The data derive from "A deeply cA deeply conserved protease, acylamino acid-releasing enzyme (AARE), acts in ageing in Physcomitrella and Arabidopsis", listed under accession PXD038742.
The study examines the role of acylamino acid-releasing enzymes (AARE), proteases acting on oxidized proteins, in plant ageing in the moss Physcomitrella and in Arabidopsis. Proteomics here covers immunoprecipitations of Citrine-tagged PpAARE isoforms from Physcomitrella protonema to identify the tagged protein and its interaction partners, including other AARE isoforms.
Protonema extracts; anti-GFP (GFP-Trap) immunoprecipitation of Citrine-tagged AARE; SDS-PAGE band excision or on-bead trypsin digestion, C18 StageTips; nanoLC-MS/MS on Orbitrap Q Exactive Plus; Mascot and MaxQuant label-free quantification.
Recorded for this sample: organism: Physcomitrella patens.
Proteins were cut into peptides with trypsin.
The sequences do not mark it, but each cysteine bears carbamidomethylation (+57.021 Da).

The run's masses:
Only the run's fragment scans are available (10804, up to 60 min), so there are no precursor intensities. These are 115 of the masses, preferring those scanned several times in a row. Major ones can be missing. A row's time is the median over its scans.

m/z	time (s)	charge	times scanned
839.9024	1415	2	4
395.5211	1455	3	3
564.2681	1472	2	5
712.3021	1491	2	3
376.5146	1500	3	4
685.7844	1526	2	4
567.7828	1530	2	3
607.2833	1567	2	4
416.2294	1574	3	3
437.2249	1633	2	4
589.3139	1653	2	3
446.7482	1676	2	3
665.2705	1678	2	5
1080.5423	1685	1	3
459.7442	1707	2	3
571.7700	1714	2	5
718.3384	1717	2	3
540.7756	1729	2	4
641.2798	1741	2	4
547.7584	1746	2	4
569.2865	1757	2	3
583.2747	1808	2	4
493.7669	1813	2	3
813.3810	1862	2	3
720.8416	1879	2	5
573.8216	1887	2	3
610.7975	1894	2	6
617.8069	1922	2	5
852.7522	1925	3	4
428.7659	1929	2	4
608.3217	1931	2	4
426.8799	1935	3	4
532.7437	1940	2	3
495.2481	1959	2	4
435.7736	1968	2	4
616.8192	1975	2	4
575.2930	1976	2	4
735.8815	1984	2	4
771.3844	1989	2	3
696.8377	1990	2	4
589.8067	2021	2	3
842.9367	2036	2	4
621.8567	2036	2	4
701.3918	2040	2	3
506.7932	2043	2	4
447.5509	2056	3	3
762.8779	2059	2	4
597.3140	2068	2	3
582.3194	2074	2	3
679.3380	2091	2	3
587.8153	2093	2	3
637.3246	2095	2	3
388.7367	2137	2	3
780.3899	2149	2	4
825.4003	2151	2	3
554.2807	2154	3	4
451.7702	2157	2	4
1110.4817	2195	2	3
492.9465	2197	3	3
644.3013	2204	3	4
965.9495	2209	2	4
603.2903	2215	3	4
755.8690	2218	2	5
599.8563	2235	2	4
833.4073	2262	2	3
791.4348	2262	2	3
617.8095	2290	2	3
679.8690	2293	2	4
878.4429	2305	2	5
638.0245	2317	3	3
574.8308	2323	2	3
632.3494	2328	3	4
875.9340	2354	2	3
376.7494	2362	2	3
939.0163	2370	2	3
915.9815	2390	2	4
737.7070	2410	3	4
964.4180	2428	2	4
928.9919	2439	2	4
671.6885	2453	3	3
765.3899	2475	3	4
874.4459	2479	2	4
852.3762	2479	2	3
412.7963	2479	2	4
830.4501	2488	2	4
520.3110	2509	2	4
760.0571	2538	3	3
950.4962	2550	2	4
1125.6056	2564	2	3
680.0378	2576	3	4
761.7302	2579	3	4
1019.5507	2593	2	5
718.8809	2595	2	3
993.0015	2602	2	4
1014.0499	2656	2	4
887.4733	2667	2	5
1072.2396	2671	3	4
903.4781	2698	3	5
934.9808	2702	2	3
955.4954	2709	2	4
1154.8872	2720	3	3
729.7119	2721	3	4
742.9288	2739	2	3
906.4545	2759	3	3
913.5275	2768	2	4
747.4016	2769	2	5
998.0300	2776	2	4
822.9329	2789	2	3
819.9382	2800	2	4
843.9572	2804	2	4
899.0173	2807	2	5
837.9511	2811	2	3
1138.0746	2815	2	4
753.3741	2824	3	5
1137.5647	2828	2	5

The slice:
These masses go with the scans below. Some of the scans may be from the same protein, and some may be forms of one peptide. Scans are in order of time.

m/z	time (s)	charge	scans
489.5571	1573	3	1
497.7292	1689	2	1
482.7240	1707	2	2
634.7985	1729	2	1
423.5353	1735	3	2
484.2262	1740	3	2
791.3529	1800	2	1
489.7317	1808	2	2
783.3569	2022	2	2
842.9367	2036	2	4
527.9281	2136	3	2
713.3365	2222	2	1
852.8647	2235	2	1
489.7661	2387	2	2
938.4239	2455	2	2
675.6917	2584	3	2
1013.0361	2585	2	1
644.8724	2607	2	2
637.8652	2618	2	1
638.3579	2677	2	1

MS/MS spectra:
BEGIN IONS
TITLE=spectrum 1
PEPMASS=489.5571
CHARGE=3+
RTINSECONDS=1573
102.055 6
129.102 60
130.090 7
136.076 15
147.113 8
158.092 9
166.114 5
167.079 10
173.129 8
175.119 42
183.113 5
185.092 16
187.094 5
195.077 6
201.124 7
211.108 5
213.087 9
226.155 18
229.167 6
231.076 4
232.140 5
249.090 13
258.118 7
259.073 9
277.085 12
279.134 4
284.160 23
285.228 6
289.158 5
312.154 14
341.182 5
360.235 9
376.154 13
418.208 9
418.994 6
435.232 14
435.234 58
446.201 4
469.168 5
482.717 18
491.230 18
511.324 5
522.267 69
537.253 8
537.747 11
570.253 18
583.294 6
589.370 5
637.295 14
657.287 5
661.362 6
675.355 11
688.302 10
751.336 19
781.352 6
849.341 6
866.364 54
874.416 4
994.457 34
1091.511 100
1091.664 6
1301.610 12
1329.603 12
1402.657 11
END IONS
Peptide matches:
1. M[+15.9949]EVPKDNDSPYR: confident
Source protein: Geranylgeranyl diphosphate reductase, chloroplastic (LOC112295439, A9U1T8, Physcomitrium patens)
Peaks accounted for: 175.119 y1; 435.234 y3; 522.267 y4; 637.295 y5; 751.336 y6; 866.364 y7; 994.457 y8; 1091.511 y9; 277.085 b2; 376.154 b3; 158.092 y1-NH3; 418.208 y3-NH3; 849.341 y7-NH3; 537.253 y9-H2O++; 537.747 y9-NH3++; 1301.610 y11-H2O; 213.087 b2-CH4SO; 259.073 b2-H2O; 312.154 b3-CH4SO; 583.294 b5-H2O; 249.090 a2; 185.092 internal-SP; 226.155 internal-PK; 341.182 internal-PKD; 570.253 internal-PKDND; 657.287 internal-PKDNDS; 102.055 imm(E); 136.076 imm(Y)

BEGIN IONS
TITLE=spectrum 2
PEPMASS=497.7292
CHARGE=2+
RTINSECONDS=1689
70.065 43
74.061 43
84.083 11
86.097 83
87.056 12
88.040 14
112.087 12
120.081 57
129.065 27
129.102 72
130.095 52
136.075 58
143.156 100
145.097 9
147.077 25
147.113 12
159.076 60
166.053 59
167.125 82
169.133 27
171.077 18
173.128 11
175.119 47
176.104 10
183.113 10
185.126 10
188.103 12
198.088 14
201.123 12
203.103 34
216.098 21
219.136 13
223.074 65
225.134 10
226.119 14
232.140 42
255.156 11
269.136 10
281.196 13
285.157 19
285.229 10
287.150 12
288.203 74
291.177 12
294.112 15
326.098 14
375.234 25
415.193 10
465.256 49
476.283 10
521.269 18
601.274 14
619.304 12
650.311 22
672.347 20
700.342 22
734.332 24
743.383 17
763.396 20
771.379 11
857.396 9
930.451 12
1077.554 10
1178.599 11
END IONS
Peptide matches:
1. M[+15.9949]IDESDLR: fairly confident
Source protein: Geranylgeranyl diphosphate reductase, chloroplastic (LOC112295439, A9U1T8, Physcomitrium patens)
Peaks accounted for: 175.119 y1; 288.203 y2; 619.304 y5; 734.332 y6; 86.097 imm(L/I); 88.040 imm(D); 112.087 imm(R-NH3)
Likely co-fragmented peptide: NTVTADKLESTASR/3 at m/z 498.26, with 216.098 b2; 521.269 y5; 650.311 y6; 763.396 y7; 1077.554 y10; 1178.599 y11

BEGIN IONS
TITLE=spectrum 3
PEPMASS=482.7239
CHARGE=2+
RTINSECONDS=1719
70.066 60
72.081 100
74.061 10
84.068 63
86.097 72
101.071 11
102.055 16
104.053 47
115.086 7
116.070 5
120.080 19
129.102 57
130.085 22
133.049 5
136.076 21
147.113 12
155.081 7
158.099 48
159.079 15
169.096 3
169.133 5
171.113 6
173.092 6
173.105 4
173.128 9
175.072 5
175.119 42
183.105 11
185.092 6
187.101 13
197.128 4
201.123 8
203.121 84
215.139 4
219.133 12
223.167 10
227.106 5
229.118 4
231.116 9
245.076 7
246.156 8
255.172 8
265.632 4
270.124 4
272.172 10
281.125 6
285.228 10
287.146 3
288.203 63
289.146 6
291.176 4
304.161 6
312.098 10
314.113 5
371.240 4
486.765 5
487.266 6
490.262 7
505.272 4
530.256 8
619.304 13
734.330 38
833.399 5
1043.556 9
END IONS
Peptide matches:
1. MVDESDLR: confident
Source protein: a variant or close relative of Geranylgeranyl diphosphate reductase, chloroplastic (LOC112295439, A9U1T8, Physcomitrium patens)
Peaks accounted for: 175.119 y1; 288.203 y2; 490.262 y4; 619.304 y5; 734.330 y6; 833.399 y7; 231.116 b2; 203.121 a2; 201.123 internal-DL-CO; 229.118 internal-DL; 245.076 internal-DE; 72.081 imm(V); 86.097 imm(L/I); 102.055 imm(E); 104.053 imm(M)

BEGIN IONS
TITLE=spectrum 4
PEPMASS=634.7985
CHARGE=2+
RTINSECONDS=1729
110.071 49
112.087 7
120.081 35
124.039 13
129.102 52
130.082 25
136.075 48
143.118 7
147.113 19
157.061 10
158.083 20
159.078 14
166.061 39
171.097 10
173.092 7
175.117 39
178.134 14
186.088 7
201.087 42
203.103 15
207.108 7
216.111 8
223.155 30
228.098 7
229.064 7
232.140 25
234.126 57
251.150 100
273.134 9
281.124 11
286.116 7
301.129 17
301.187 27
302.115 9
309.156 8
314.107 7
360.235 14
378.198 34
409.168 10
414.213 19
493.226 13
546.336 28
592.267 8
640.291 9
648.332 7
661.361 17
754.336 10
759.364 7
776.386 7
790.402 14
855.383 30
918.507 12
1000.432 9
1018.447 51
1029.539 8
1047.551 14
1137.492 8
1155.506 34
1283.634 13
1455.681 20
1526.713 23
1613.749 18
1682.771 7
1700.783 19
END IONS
Peptide matches:
1. LHYTNFDGSSK: confident
Source protein: Geranylgeranyl diphosphate reductase, chloroplastic (LOC112295439, A9U1T8, Physcomitrium patens)
Peaks accounted for: 147.113 y1; 378.198 y4; 493.226 y5; 640.291 y6; 754.336 y7; 855.383 y8; 1018.447 y9; 1155.506 y10; 251.150 b2; 414.213 b3; 129.102 y1-H2O; 1000.432 y9-H2O; 1137.492 y10-H2O; 223.155 a2; 110.071 imm(H); 120.081 imm(F); 136.075 imm(Y)

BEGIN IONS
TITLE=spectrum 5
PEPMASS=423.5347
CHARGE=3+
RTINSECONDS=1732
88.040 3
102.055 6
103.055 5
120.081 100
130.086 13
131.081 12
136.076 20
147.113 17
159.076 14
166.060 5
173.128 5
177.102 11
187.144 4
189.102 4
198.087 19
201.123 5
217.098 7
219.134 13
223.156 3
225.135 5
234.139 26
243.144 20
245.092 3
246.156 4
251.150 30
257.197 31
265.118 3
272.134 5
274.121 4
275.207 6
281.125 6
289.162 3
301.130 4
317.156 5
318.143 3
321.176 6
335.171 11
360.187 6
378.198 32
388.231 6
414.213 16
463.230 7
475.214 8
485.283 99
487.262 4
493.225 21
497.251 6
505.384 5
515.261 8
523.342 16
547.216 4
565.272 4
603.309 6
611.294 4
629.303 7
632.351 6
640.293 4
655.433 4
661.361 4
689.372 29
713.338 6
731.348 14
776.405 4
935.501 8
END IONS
The same neutral mass as scan 4, in a different charge state and at about the same time. Recurring here: scan 4's b2, b3, y1, y4, y5 and y6.
Peptide matches:
1. LHYTNFDGSSK: confident
Source protein: Geranylgeranyl diphosphate reductase, chloroplastic (LOC112295439, A9U1T8, Physcomitrium patens)
Peaks accounted for: 147.113 y1; 321.176 y3; 378.198 y4; 493.225 y5; 640.293 y6; 251.150 b2; 414.213 b3; 515.261 b4; 629.303 b5; 130.086 y1-NH3; 360.187 y4-H2O; 475.214 y5-H2O; 497.251 b4-H2O; 611.294 b5-H2O; 223.156 a2; 88.040 imm(D); 120.081 imm(F); 136.076 imm(Y)

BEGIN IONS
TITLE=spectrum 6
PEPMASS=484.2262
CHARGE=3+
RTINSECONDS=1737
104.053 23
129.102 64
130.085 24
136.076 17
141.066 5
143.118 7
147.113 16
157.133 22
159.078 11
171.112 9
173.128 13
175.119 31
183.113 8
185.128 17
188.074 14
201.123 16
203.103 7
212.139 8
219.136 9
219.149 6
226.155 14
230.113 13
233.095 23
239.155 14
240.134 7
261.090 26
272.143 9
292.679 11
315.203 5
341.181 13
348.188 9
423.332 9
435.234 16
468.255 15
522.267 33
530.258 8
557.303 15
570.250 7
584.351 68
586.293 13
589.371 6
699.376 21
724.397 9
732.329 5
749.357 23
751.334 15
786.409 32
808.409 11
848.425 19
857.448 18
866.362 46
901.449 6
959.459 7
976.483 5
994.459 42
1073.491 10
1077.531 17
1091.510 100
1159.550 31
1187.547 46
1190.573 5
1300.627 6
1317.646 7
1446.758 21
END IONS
Against scan 1, this peptide measures about 15.99 Da lighter. The peaks in common include scan 1's y1, y3, y4, y6, y7, y8 and y9. Shifted by that mass: scan 1's b2 to 261.090.
Peptide matches:
1. MEVPKDNDSPYR: confident
Source protein: Geranylgeranyl diphosphate reductase, chloroplastic (LOC112295439, A9U1T8, Physcomitrium patens)
Peaks accounted for: 175.119 y1; 435.234 y3; 522.267 y4; 751.334 y6; 866.362 y7; 994.459 y8; 1091.510 y9; 1190.573 y10; 261.090 b2; 1073.491 y9-H2O; 233.095 a2; 341.181 internal-PKD; 570.250 internal-PKDND; 104.053 imm(M); 136.076 imm(Y)
Likely co-fragmented peptide: IGTVTQVYTHNSK/3 at m/z 483.26, with 147.113 y1; 171.112 b2; 348.188 y3; 586.293 y5; 749.357 y6; 848.425 y7; 976.483 y8; 1077.531 y9

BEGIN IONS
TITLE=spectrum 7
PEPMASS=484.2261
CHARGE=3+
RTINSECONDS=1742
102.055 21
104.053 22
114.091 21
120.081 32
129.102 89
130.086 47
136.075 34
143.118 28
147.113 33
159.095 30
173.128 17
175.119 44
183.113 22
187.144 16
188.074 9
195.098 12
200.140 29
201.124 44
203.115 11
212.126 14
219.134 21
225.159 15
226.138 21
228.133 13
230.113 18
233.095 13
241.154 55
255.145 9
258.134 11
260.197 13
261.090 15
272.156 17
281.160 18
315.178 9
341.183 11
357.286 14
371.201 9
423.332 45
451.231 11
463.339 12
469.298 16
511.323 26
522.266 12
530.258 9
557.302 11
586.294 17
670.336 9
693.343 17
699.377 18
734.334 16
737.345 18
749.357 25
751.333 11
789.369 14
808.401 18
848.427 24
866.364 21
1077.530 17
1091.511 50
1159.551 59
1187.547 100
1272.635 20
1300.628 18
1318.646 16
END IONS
Same precursor as scan 6 and at about the same time. The peaks in common include scan 6's b2, y1, y4, y6, y7 and y9.
Peptide matches:
1. MEVPKDNDSPYR: fairly confident
Source protein: Geranylgeranyl diphosphate reductase, chloroplastic (LOC112295439, A9U1T8, Physcomitrium patens)
Peaks accounted for: 175.119 y1; 522.266 y4; 751.333 y6; 866.364 y7; 1091.511 y9; 261.090 b2; 233.095 a2; 102.055 imm(E); 104.053 imm(M); 136.075 imm(Y)
Likely co-fragmented peptide: IGTVTQVYTHNSK/3 at m/z 483.26, with 147.113 y1; 586.294 y5; 749.357 y6; 848.427 y7; 1077.530 y9

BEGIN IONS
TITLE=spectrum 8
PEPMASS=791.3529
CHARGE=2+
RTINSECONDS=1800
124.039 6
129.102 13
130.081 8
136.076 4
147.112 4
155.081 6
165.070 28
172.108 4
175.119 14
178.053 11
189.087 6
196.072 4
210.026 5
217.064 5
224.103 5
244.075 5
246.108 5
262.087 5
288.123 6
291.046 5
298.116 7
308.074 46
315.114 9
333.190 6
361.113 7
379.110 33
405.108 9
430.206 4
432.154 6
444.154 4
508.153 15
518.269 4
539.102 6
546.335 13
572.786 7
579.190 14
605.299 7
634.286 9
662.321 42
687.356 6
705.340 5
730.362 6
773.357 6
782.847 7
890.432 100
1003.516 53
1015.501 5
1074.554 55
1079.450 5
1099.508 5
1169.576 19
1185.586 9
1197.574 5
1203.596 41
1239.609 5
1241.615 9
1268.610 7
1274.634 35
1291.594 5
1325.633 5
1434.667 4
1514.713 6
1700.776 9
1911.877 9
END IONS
Peptide matches:
1. M[+15.9949]CAEAIVEGSANGTR: confident
Source protein: Geranylgeranyl diphosphate reductase, chloroplastic (LOC112295439, A9U1T8, Physcomitrium patens)
Peaks accounted for: 175.119 y1; 333.190 y3; 518.269 y5; 605.299 y6; 662.321 y7; 890.432 y9; 1003.516 y10; 1074.554 y11; 1203.596 y12; 1274.634 y13; 1434.667 y14; 308.074 b2; 379.110 b3; 508.153 b4; 579.190 b5; 430.206 y4-NH3; 773.357 y8-H2O; 1185.586 y12-H2O; 244.075 b2-CH4SO; 315.114 b3-CH4SO; 444.154 b4-CH4SO; 782.847 precursor-NH3++; 432.154 internal-CAEA

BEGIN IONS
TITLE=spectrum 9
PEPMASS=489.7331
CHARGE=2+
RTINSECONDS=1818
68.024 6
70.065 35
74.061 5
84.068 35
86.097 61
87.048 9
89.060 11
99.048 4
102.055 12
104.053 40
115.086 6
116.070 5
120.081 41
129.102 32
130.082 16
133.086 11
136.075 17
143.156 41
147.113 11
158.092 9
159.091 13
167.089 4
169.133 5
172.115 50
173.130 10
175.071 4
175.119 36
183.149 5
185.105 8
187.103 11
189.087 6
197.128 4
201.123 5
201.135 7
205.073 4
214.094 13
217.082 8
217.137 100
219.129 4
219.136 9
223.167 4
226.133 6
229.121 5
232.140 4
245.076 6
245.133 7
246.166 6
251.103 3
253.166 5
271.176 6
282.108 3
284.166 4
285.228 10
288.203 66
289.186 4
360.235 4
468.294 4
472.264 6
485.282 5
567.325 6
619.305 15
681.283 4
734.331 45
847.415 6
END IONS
Relative to scan 2, the neutral mass is about 15.99 Da lighter. Shared peaks include scan 2's y1, y2, y5 and y6.
Peptide matches:
1. MIDESDLR: confident
Source protein: Geranylgeranyl diphosphate reductase, chloroplastic (LOC112295439, A9U1T8, Physcomitrium patens)
Peaks accounted for: 175.119 y1; 288.203 y2; 619.305 y5; 734.331 y6; 847.415 y7; 245.133 b2; 158.092 y1-NH3; 271.176 y2-NH3; 217.137 a2; 189.087 internal-ES-CO; 217.082 internal-ES; 245.076 internal-DE; 86.097 imm(L/I); 102.055 imm(E); 104.053 imm(M)

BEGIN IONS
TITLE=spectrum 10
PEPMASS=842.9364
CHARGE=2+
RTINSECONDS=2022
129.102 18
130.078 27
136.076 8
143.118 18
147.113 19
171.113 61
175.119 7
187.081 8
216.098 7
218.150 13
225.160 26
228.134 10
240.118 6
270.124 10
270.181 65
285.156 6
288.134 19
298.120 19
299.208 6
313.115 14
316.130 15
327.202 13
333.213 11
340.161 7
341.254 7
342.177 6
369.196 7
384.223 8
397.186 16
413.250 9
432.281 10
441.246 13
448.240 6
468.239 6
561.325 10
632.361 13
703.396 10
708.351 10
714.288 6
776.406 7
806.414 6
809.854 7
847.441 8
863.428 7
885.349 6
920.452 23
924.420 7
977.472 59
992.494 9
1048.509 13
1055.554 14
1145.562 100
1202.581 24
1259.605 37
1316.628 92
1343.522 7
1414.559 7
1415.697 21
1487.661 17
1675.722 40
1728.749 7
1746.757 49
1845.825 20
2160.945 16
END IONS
Peptide matches:
1. VAVVGGGPAGGCAAETLAK: confident
Source protein: Geranylgeranyl diphosphate reductase, chloroplastic (LOC112295439, A9U1T8, Physcomitrium patens)
Peaks accounted for: 147.113 y1; 218.150 y2; 432.281 y4; 561.325 y5; 632.361 y6; 703.396 y7; 863.428 y8; 920.452 y9; 977.472 y10; 1048.509 y11; 1145.562 y12; 1202.581 y13; 1259.605 y14; 1316.628 y15; 1415.697 y16; 708.351 y16++; 171.113 b2; 270.181 b3; 129.102 y1-H2O; 143.118 a2; 327.202 internal-AVVG

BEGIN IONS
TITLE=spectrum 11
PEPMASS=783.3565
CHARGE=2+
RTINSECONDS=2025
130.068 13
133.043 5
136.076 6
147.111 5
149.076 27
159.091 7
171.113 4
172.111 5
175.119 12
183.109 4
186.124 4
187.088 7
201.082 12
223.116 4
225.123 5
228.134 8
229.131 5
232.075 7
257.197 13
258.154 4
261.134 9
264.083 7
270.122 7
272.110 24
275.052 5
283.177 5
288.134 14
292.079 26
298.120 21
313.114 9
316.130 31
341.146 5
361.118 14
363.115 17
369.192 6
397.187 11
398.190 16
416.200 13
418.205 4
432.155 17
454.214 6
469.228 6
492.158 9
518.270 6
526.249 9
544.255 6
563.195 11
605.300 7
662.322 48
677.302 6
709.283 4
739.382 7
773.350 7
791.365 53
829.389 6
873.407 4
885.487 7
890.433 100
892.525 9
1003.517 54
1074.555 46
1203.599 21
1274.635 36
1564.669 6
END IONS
Relative to scan 8, this peptide measures about 15.99 Da lighter. Shared peaks include scan 8's y5, y6, y7, y9, y10, y11, y12 and y13. Shifted by that mass: scan 8's b2 to 292.079, b3 to 363.115, b4 to 492.158, b5 to 563.195.
Peptide matches:
1. MCAEAIVEGSANGTR: confident
Source protein: Geranylgeranyl diphosphate reductase, chloroplastic (LOC112295439, A9U1T8, Physcomitrium patens)
Peaks accounted for: 175.119 y1; 518.270 y5; 605.300 y6; 662.322 y7; 791.365 y8; 890.433 y9; 1003.517 y10; 1074.555 y11; 1203.599 y12; 1274.635 y13; 292.079 b2; 363.115 b3; 492.158 b4; 563.195 b5; 258.154 y2-H2O; 773.350 y8-H2O; 873.407 y9-NH3; 264.083 a2; 232.075 internal-CA; 361.118 internal-CAE; 432.155 internal-CAEA; 133.043 imm(C(cam))

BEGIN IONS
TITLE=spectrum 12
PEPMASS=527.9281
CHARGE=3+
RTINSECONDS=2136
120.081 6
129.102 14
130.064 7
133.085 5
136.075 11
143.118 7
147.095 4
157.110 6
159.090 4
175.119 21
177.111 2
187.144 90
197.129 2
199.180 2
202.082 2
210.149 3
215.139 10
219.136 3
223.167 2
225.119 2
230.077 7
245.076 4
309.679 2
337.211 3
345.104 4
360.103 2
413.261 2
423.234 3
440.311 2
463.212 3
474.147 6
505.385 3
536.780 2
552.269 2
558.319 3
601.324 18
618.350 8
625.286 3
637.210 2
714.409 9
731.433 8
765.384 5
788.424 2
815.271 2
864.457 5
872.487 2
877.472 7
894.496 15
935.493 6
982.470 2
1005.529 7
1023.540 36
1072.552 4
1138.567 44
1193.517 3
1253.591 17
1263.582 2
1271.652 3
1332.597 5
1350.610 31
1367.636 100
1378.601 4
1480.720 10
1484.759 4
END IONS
Peptide matches:
1. TLNDDEYIGMVRR: confident
Source protein: Geranylgeranyl diphosphate reductase, chloroplastic (LOC112295439, A9U1T8, Physcomitrium patens)
Peaks accounted for: 175.119 y1; 618.350 y5; 309.679 y5++; 731.433 y6; 894.496 y7; 1023.540 y8; 1138.567 y9; 1253.591 y10; 1367.636 y11; 1480.720 y12; 215.139 b2; 157.110 y1-H2O; 413.261 y3-NH3; 601.324 y5-NH3; 714.409 y6-NH3; 877.472 y7-NH3; 1005.529 y8-H2O; 1350.610 y11-NH3; 197.129 b2-H2O; 187.144 a2; 202.082 internal-ND-CO; 230.077 internal-ND; 245.076 internal-DE; 345.104 internal-NDD; 360.103 internal-DDE; 474.147 internal-NDDE; 136.075 imm(Y)

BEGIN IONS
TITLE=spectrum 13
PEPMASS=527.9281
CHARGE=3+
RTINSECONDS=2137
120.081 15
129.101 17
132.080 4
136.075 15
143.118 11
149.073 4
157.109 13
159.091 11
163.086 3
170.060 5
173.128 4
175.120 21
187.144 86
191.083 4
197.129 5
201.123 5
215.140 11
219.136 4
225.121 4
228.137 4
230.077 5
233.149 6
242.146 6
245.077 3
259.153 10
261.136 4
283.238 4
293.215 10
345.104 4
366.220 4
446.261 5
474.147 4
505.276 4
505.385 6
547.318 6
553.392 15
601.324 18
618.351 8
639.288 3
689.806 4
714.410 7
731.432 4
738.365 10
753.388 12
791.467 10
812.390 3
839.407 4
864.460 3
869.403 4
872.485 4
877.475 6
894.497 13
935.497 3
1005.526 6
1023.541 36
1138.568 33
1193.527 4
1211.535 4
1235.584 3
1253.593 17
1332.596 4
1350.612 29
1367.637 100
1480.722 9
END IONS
The same precursor as scan 12 and at about the same time. The peaks in common include scan 12's y5, y6, y7, y8, y9, y10, y11 and y12.
Peptide matches:
1. TLNDDEYIGMVRR: confident
Source protein: Geranylgeranyl diphosphate reductase, chloroplastic (LOC112295439, A9U1T8, Physcomitrium patens)
Peaks accounted for: 175.120 y1; 618.351 y5; 731.432 y6; 366.220 y6++; 894.497 y7; 1023.541 y8; 1138.568 y9; 1253.593 y10; 1367.637 y11; 1480.722 y12; 215.140 b2; 157.109 y1-H2O; 601.324 y5-NH3; 714.410 y6-NH3; 877.475 y7-NH3; 1005.526 y8-H2O; 1235.584 y10-H2O; 1350.612 y11-NH3; 197.129 b2-H2O; 187.144 a2; 230.077 internal-ND; 245.077 internal-DE; 345.104 internal-NDD; 474.147 internal-NDDE; 136.075 imm(Y)

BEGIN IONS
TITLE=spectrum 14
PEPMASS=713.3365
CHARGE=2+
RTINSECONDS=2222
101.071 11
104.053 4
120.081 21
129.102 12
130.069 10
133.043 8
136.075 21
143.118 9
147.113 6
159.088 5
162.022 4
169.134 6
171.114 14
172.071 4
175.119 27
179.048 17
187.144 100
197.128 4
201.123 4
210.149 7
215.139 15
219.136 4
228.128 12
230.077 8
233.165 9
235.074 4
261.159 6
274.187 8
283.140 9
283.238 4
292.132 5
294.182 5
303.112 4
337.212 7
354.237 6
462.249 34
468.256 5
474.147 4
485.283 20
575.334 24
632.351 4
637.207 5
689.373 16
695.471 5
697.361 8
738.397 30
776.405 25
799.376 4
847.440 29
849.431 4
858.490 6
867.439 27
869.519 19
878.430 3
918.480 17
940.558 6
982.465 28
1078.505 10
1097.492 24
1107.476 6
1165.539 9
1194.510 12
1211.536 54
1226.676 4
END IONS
Compared with scan 12, this peptide measures about 156.10 Da lighter. The peaks in common include that scan's b2 and y1. Moved by the same mass: that scan's y5 to 462.249 (y4 here), y6 to 575.334 (y5 here), y7 to 738.397 (y6 here), y8 to 867.439 (y7 here), y9 to 982.465 (y8 here).
Peptide matches:
1. TLNDDEYIGMVR: confident
Source protein: Geranylgeranyl diphosphate reductase, chloroplastic (LOC112295439, A9U1T8, Physcomitrium patens)
Peaks accounted for: 175.119 y1; 274.187 y2; 462.249 y4; 575.334 y5; 738.397 y6; 867.439 y7; 982.465 y8; 1097.492 y9; 1211.536 y10; 215.139 b2; 849.431 y7-H2O; 1194.510 y10-NH3; 197.128 b2-H2O; 187.144 a2; 143.118 internal-IG-CO; 171.114 internal-IG; 230.077 internal-ND; 474.147 internal-NDDE; 104.053 imm(M); 136.075 imm(Y)

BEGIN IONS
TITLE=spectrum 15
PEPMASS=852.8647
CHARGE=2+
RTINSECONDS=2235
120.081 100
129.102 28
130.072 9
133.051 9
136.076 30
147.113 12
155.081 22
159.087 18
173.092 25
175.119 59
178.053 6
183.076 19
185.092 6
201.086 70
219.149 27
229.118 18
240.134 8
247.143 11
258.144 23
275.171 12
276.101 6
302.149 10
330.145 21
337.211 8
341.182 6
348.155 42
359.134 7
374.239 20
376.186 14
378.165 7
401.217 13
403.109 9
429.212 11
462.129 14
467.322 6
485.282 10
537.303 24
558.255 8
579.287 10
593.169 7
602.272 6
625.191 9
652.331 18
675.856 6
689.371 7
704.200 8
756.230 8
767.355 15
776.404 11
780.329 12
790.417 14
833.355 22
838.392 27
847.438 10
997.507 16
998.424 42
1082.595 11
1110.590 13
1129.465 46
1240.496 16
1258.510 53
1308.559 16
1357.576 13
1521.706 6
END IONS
Peptide matches:
1. EAFVEMCADDYVQK: confident
Source protein: Geranylgeranyl diphosphate reductase, chloroplastic (LOC112295439, A9U1T8, Physcomitrium patens)
Peaks accounted for: 147.113 y1; 275.171 y2; 374.239 y3; 537.303 y4; 652.331 y5; 767.355 y6; 838.392 y7; 998.424 y8; 1129.465 y9; 1258.510 y10; 1357.576 y11; 201.086 b2; 348.155 b3; 129.102 y1-H2O; 258.144 y2-NH3; 1240.496 y10-H2O; 183.076 b2-H2O; 330.145 b3-H2O; 429.212 b4-H2O; 558.255 b5-H2O; 173.092 a2; 219.149 internal-FV-CO; 229.118 internal-VE; 247.143 internal-FV; 376.186 internal-FVE; 378.165 internal-DYV; 462.129 internal-CADD; 120.081 imm(F); 136.076 imm(Y)

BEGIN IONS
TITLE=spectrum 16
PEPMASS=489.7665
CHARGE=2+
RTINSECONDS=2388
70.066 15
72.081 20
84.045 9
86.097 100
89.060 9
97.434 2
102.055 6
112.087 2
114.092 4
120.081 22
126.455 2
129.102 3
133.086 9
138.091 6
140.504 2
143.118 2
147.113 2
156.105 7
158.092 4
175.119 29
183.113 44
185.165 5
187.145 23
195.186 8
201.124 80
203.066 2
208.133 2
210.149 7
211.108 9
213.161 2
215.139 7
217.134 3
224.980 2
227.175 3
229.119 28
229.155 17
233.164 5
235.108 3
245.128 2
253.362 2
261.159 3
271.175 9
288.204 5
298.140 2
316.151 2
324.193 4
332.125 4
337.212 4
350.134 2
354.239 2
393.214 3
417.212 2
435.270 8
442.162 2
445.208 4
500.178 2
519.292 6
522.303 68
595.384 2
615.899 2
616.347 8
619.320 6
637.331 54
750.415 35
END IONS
Peptide matches:
1. EVLDSFLR: confident
Source protein: Geranylgeranyl diphosphate reductase, chloroplastic (LOC112295439, A9U1T8, Physcomitrium patens)
Peaks accounted for: 175.119 y1; 288.204 y2; 435.270 y3; 522.303 y4; 637.331 y5; 750.415 y6; 229.119 b2; 158.092 y1-NH3; 271.175 y2-NH3; 619.320 y5-H2O; 211.108 b2-H2O; 324.193 b3-H2O; 102.055 a1; 201.124 a2; 185.165 internal-VL-CO; 203.066 internal-DS; 213.161 internal-VL; 233.164 internal-FL-CO; 235.108 internal-SF; 261.159 internal-FL; 298.140 internal-LDS-H2O; 316.151 internal-LDS; 332.125 internal-DSF-H2O; 350.134 internal-DSF; 72.081 imm(V); 84.045 imm(E-H2O); 86.097 imm(L/I); 112.087 imm(R-NH3); 120.081 imm(F)

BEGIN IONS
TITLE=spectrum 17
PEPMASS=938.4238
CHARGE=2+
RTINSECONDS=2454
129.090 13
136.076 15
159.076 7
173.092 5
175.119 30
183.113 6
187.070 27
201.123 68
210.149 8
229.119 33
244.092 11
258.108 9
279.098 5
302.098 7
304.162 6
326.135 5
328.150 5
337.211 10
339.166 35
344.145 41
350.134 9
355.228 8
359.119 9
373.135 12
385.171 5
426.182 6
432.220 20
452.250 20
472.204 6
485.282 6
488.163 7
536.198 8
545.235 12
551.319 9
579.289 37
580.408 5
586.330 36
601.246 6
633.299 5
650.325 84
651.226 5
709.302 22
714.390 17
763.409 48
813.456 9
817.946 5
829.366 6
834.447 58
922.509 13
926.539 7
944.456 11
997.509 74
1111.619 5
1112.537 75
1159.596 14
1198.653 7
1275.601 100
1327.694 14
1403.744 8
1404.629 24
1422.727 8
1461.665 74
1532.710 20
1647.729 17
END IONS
Peptide matches:
1. DIDAGEYDYAIAFQER: confident
Source protein: Geranylgeranyl diphosphate reductase, chloroplastic (LOC112295439, A9U1T8, Physcomitrium patens)
Peaks accounted for: 175.119 y1; 304.162 y2; 432.220 y3; 579.289 y4; 650.325 y5; 763.409 y6; 834.447 y7; 997.509 y8; 1112.537 y9; 1275.601 y10; 1461.665 y12; 1532.710 y13; 1647.729 y14; 229.119 b2; 344.145 b3; 472.204 b5; 601.246 b6; 633.299 y5-NH3; 326.135 b3-H2O; 201.123 a2; 159.076 internal-DA-CO; 187.070 internal-DA; 244.092 internal-DAG; 258.108 internal-QE; 279.098 internal-YD; 350.134 internal-GEY; 373.135 internal-DAGE; 136.076 imm(Y)

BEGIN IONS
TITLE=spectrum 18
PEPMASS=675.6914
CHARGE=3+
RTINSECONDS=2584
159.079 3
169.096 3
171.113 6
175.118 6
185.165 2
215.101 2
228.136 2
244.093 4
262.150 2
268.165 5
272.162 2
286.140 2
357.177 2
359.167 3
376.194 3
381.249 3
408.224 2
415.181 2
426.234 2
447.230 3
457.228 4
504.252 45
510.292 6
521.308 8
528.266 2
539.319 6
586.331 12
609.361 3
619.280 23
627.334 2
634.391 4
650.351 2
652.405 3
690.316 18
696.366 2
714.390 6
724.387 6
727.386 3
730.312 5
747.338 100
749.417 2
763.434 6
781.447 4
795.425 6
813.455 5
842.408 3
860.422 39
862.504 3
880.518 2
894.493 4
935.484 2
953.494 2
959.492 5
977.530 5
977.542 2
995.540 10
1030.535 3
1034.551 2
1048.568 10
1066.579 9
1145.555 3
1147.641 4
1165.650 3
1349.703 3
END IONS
Peptide matches:
1. IGTPAVLEVDAVIGADGANSR: confident
Source protein: Geranylgeranyl diphosphate reductase, chloroplastic (LOC112295439, A9U1T8, Physcomitrium patens)
Peaks accounted for: 175.118 y1; 262.150 y2; 376.194 y3; 447.230 y4; 504.252 y5; 619.280 y6; 690.316 y7; 747.338 y8; 860.422 y9; 959.492 y10; 1030.535 y11; 1145.555 y12; 171.113 b2; 272.162 b3; 539.319 b6; 652.405 b7; 781.447 b8; 880.518 b9; 995.540 b10; 1066.579 b11; 1165.650 b12; 359.167 y3-NH3; 730.312 y8-NH3; 842.408 y9-H2O; 521.308 b6-H2O; 634.391 b7-H2O; 763.434 b8-H2O; 862.504 b9-H2O; 977.530 b10-H2O; 1048.568 b11-H2O; 1147.641 b12-H2O; 169.096 internal-PA; 215.101 internal-VD; 244.093 internal-GAD; 268.165 internal-PAV; 286.140 internal-VDA; 357.177 internal-IGAD; 381.249 internal-PAVL; 415.181 internal-EVDA; 457.228 internal-LEVD; 510.292 internal-PAVLE; 609.361 internal-PAVLEV

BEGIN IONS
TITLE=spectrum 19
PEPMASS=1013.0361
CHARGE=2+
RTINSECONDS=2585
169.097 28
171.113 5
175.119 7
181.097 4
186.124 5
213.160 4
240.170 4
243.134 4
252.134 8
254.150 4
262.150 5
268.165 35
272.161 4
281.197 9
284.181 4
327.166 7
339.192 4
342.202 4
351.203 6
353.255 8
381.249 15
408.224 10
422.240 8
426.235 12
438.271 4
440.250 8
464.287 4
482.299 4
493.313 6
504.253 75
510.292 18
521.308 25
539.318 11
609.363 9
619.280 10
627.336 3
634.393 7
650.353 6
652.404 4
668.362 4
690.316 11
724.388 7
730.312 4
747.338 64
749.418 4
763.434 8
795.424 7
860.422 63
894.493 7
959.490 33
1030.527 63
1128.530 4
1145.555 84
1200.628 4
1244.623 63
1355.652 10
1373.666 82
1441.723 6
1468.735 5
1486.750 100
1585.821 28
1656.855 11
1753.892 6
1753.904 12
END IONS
Same neutral mass as scan 18, in a different charge state and at about the same time. Recurring here: scan 18's y5, y6, y7, y8, y9, y10, y11 and y12.
Peptide matches:
1. IGTPAVLEVDAVIGADGANSR: confident
Source protein: Geranylgeranyl diphosphate reductase, chloroplastic (LOC112295439, A9U1T8, Physcomitrium patens)
Peaks accounted for: 175.119 y1; 262.150 y2; 504.253 y5; 619.280 y6; 690.316 y7; 747.338 y8; 860.422 y9; 959.490 y10; 1030.527 y11; 1145.555 y12; 1244.623 y13; 1373.666 y14; 1486.750 y15; 1585.821 y16; 1656.855 y17; 1753.904 y18; 171.113 b2; 272.161 b3; 440.250 b5; 539.318 b6; 652.404 b7; 730.312 y8-NH3; 1128.530 y12-NH3; 1355.652 y14-H2O; 1468.735 y15-H2O; 254.150 b3-H2O; 351.203 b4-H2O; 422.240 b5-H2O; 521.308 b6-H2O; 634.393 b7-H2O; 763.434 b8-H2O; 169.097 internal-PA; 213.160 internal-VL; 243.134 internal-LE; 268.165 internal-PAV; 327.166 internal-GTPA; 342.202 internal-VLE; 381.249 internal-PAVL; 510.292 internal-PAVLE; 609.363 internal-PAVLEV

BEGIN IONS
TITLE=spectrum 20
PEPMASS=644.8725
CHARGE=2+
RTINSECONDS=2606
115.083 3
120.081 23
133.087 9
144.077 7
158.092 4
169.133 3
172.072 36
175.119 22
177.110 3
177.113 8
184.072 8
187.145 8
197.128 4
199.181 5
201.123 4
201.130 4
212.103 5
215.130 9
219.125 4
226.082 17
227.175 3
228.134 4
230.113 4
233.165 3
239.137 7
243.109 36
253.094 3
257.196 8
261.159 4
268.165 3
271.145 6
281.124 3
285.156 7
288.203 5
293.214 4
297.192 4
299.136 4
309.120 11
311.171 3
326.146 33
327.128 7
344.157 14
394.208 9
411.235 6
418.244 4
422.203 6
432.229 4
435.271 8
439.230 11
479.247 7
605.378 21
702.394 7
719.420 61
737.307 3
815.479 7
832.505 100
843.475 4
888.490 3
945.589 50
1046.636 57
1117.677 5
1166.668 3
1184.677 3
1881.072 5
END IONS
Peptide matches:
1. NGATIINGLFLR: confident
Source protein: a variant or close relative of Geranylgeranyl diphosphate reductase, chloroplastic (LOC112295439, A9U1T8, Physcomitrium patens)
Peaks accounted for: 175.119 y1; 288.203 y2; 435.271 y3; 605.378 y5; 719.420 y6; 832.505 y7; 945.589 y8; 1046.636 y9; 1117.677 y10; 172.072 b2; 243.109 b3; 344.157 b4; 158.092 y1-NH3; 418.244 y3-NH3; 702.394 y6-NH3; 815.479 y7-NH3; 226.082 b3-NH3; 326.146 b4-H2O; 327.128 b4-NH3; 439.230 b5-H2O; 144.077 a2; 199.181 internal-II-CO; 212.103 internal-GAT-H2O; 227.175 internal-II; 228.134 internal-IN; 230.113 internal-GAT; 233.165 internal-LF-CO; 261.159 internal-LF; 285.156 internal-ING; 120.081 imm(F)

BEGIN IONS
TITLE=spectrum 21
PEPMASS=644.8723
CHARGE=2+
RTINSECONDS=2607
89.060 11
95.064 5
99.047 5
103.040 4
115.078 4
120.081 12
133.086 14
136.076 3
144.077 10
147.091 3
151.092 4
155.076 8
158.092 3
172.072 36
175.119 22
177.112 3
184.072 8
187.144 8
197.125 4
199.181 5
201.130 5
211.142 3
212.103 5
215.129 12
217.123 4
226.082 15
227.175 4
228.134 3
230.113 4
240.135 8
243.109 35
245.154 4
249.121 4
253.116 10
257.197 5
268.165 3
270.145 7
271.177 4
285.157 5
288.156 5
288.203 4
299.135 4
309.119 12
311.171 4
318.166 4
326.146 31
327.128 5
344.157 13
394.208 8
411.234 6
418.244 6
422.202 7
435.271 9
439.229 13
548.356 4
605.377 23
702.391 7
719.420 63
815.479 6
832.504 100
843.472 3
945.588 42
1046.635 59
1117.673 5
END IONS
Same precursor as scan 20 and at about the same time. Recurring here: scan 20's y2, y3, y5, y6, y7, y8, y9 and y10.
Peptide matches:
1. NGATIINGLFLR: confident
Source protein: a variant or close relative of Geranylgeranyl diphosphate reductase, chloroplastic (LOC112295439, A9U1T8, Physcomitrium patens)
Peaks accounted for: 175.119 y1; 288.203 y2; 435.271 y3; 548.356 y4; 605.377 y5; 719.420 y6; 832.504 y7; 945.588 y8; 1046.635 y9; 1117.673 y10; 172.072 b2; 243.109 b3; 344.157 b4; 158.092 y1-NH3; 271.177 y2-NH3; 418.244 y3-NH3; 702.391 y6-NH3; 815.479 y7-NH3; 226.082 b3-NH3; 326.146 b4-H2O; 327.128 b4-NH3; 439.229 b5-H2O; 144.077 a2; 199.181 internal-II-CO; 212.103 internal-GAT-H2O; 227.175 internal-II; 228.134 internal-IN; 230.113 internal-GAT; 285.157 internal-ING; 120.081 imm(F)

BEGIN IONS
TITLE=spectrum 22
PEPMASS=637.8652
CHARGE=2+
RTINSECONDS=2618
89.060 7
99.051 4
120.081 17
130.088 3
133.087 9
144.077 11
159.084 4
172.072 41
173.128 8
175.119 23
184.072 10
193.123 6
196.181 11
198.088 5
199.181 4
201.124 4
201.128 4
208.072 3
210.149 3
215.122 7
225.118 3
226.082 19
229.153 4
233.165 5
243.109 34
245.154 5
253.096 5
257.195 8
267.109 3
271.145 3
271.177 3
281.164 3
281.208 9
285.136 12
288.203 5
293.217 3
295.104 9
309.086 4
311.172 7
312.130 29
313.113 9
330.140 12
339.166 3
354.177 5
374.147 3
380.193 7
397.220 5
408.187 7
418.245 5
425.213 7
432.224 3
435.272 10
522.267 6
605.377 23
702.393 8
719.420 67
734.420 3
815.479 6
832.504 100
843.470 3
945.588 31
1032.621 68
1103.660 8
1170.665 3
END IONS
Peptide matches:
1. NGASIINGLFLR: confident
Source protein: Geranylgeranyl diphosphate reductase, chloroplastic (LOC112295439, A9U1T8, Physcomitrium patens)
Peaks accounted for: 175.119 y1; 288.203 y2; 435.272 y3; 605.377 y5; 719.420 y6; 832.504 y7; 945.588 y8; 1032.621 y9; 1103.660 y10; 172.072 b2; 243.109 b3; 330.140 b4; 271.177 y2-NH3; 418.245 y3-NH3; 702.393 y6-NH3; 815.479 y7-NH3; 226.082 b3-NH3; 312.130 b4-H2O; 313.113 b4-NH3; 425.213 b5-H2O; 144.077 a2; 173.128 internal-SI-CO; 201.124 internal-SI; 432.224 internal-NGLF; 120.081 imm(F)

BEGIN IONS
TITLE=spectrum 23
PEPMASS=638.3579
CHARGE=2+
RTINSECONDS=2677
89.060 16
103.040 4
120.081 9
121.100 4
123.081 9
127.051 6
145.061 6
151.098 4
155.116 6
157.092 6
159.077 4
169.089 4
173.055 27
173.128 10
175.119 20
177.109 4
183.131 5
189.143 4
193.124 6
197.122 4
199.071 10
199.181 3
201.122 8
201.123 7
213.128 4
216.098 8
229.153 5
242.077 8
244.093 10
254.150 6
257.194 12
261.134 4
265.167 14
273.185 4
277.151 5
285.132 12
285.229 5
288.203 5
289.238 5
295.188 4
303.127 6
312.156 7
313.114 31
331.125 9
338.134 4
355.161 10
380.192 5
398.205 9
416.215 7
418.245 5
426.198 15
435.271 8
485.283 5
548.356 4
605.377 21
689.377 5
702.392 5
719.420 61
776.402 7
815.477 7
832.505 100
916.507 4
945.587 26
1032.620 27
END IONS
Against scan 22, this peptide measures about 0.99 Da heavier. Recurring here: that scan's y1, y2, y3, y5, y6, y7, y8 and y9. Shifted by that mass: that scan's b2 to 173.055, b3 to 244.093, b4 to 331.125.
Peptide matches:
1. N[+0.9840]GASIINGLFLR: confident
Source protein: Geranylgeranyl diphosphate reductase, chloroplastic (LOC112295439, A9U1T8, Physcomitrium patens)
Peaks accounted for: 175.119 y1; 288.203 y2; 435.271 y3; 548.356 y4; 605.377 y5; 719.420 y6; 832.505 y7; 945.587 y8; 1032.620 y9; 173.055 b2; 244.093 b3; 331.125 b4; 418.245 y3-NH3; 702.392 y6-NH3; 815.477 y7-NH3; 313.114 b4-H2O; 426.198 b5-H2O; 145.061 a2; 216.098 a3; 159.077 internal-AS; 173.128 internal-SI-CO; 201.123 internal-SI; 120.081 imm(F)

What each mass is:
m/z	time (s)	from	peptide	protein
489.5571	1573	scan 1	M[+15.9949]EVPKDNDSPYR	Geranylgeranyl diphosphate reductase, chloroplastic (A9U1T8)
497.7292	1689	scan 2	M[+15.9949]IDESDLR	Geranylgeranyl diphosphate reductase, chloroplastic (A9U1T8)
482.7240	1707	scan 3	MVDESDLR	a variant or close relative of Geranylgeranyl diphosphate reductase, chloroplastic (A9U1T8)
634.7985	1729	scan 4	LHYTNFDGSSK	Geranylgeranyl diphosphate reductase, chloroplastic (A9U1T8)
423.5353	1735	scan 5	LHYTNFDGSSK	Geranylgeranyl diphosphate reductase, chloroplastic (A9U1T8)
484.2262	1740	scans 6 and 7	MEVPKDNDSPYR	Geranylgeranyl diphosphate reductase, chloroplastic (A9U1T8)
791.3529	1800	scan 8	M[+15.9949]CAEAIVEGSANGTR	Geranylgeranyl diphosphate reductase, chloroplastic (A9U1T8)
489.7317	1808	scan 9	MIDESDLR	Geranylgeranyl diphosphate reductase, chloroplastic (A9U1T8)
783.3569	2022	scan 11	MCAEAIVEGSANGTR	Geranylgeranyl diphosphate reductase, chloroplastic (A9U1T8)
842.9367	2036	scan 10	VAVVGGGPAGGCAAETLAK	Geranylgeranyl diphosphate reductase, chloroplastic (A9U1T8)
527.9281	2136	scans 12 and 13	TLNDDEYIGMVRR	Geranylgeranyl diphosphate reductase, chloroplastic (A9U1T8)
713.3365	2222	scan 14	TLNDDEYIGMVR	Geranylgeranyl diphosphate reductase, chloroplastic (A9U1T8)
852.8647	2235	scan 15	EAFVEMCADDYVQK	Geranylgeranyl diphosphate reductase, chloroplastic (A9U1T8)
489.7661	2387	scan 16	EVLDSFLR	Geranylgeranyl diphosphate reductase, chloroplastic (A9U1T8)
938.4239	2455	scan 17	DIDAGEYDYAIAFQER	Geranylgeranyl diphosphate reductase, chloroplastic (A9U1T8)
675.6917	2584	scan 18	IGTPAVLEVDAVIGADGANSR	Geranylgeranyl diphosphate reductase, chloroplastic (A9U1T8)
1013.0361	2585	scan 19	IGTPAVLEVDAVIGADGANSR	Geranylgeranyl diphosphate reductase, chloroplastic (A9U1T8)
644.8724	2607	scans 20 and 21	NGATIINGLFLR	a variant or close relative of Geranylgeranyl diphosphate reductase, chloroplastic (A9U1T8)
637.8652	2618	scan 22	NGASIINGLFLR	Geranylgeranyl diphosphate reductase, chloroplastic (A9U1T8)
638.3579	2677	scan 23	N[+0.9840]GASIINGLFLR	Geranylgeranyl diphosphate reductase, chloroplastic (A9U1T8)

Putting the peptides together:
- Scans 1, 2, 3, 4, 5, 6, 7, 8, 9, 10, 11, 12, 13, 14, 15, 16, 17, 18, 19, 20, 21, 22 and 23: 14 peptides of Geranylgeranyl diphosphate reductase, chloroplastic (LOC112295439, A9U1T8, Physcomitrium patens) or of its close relatives.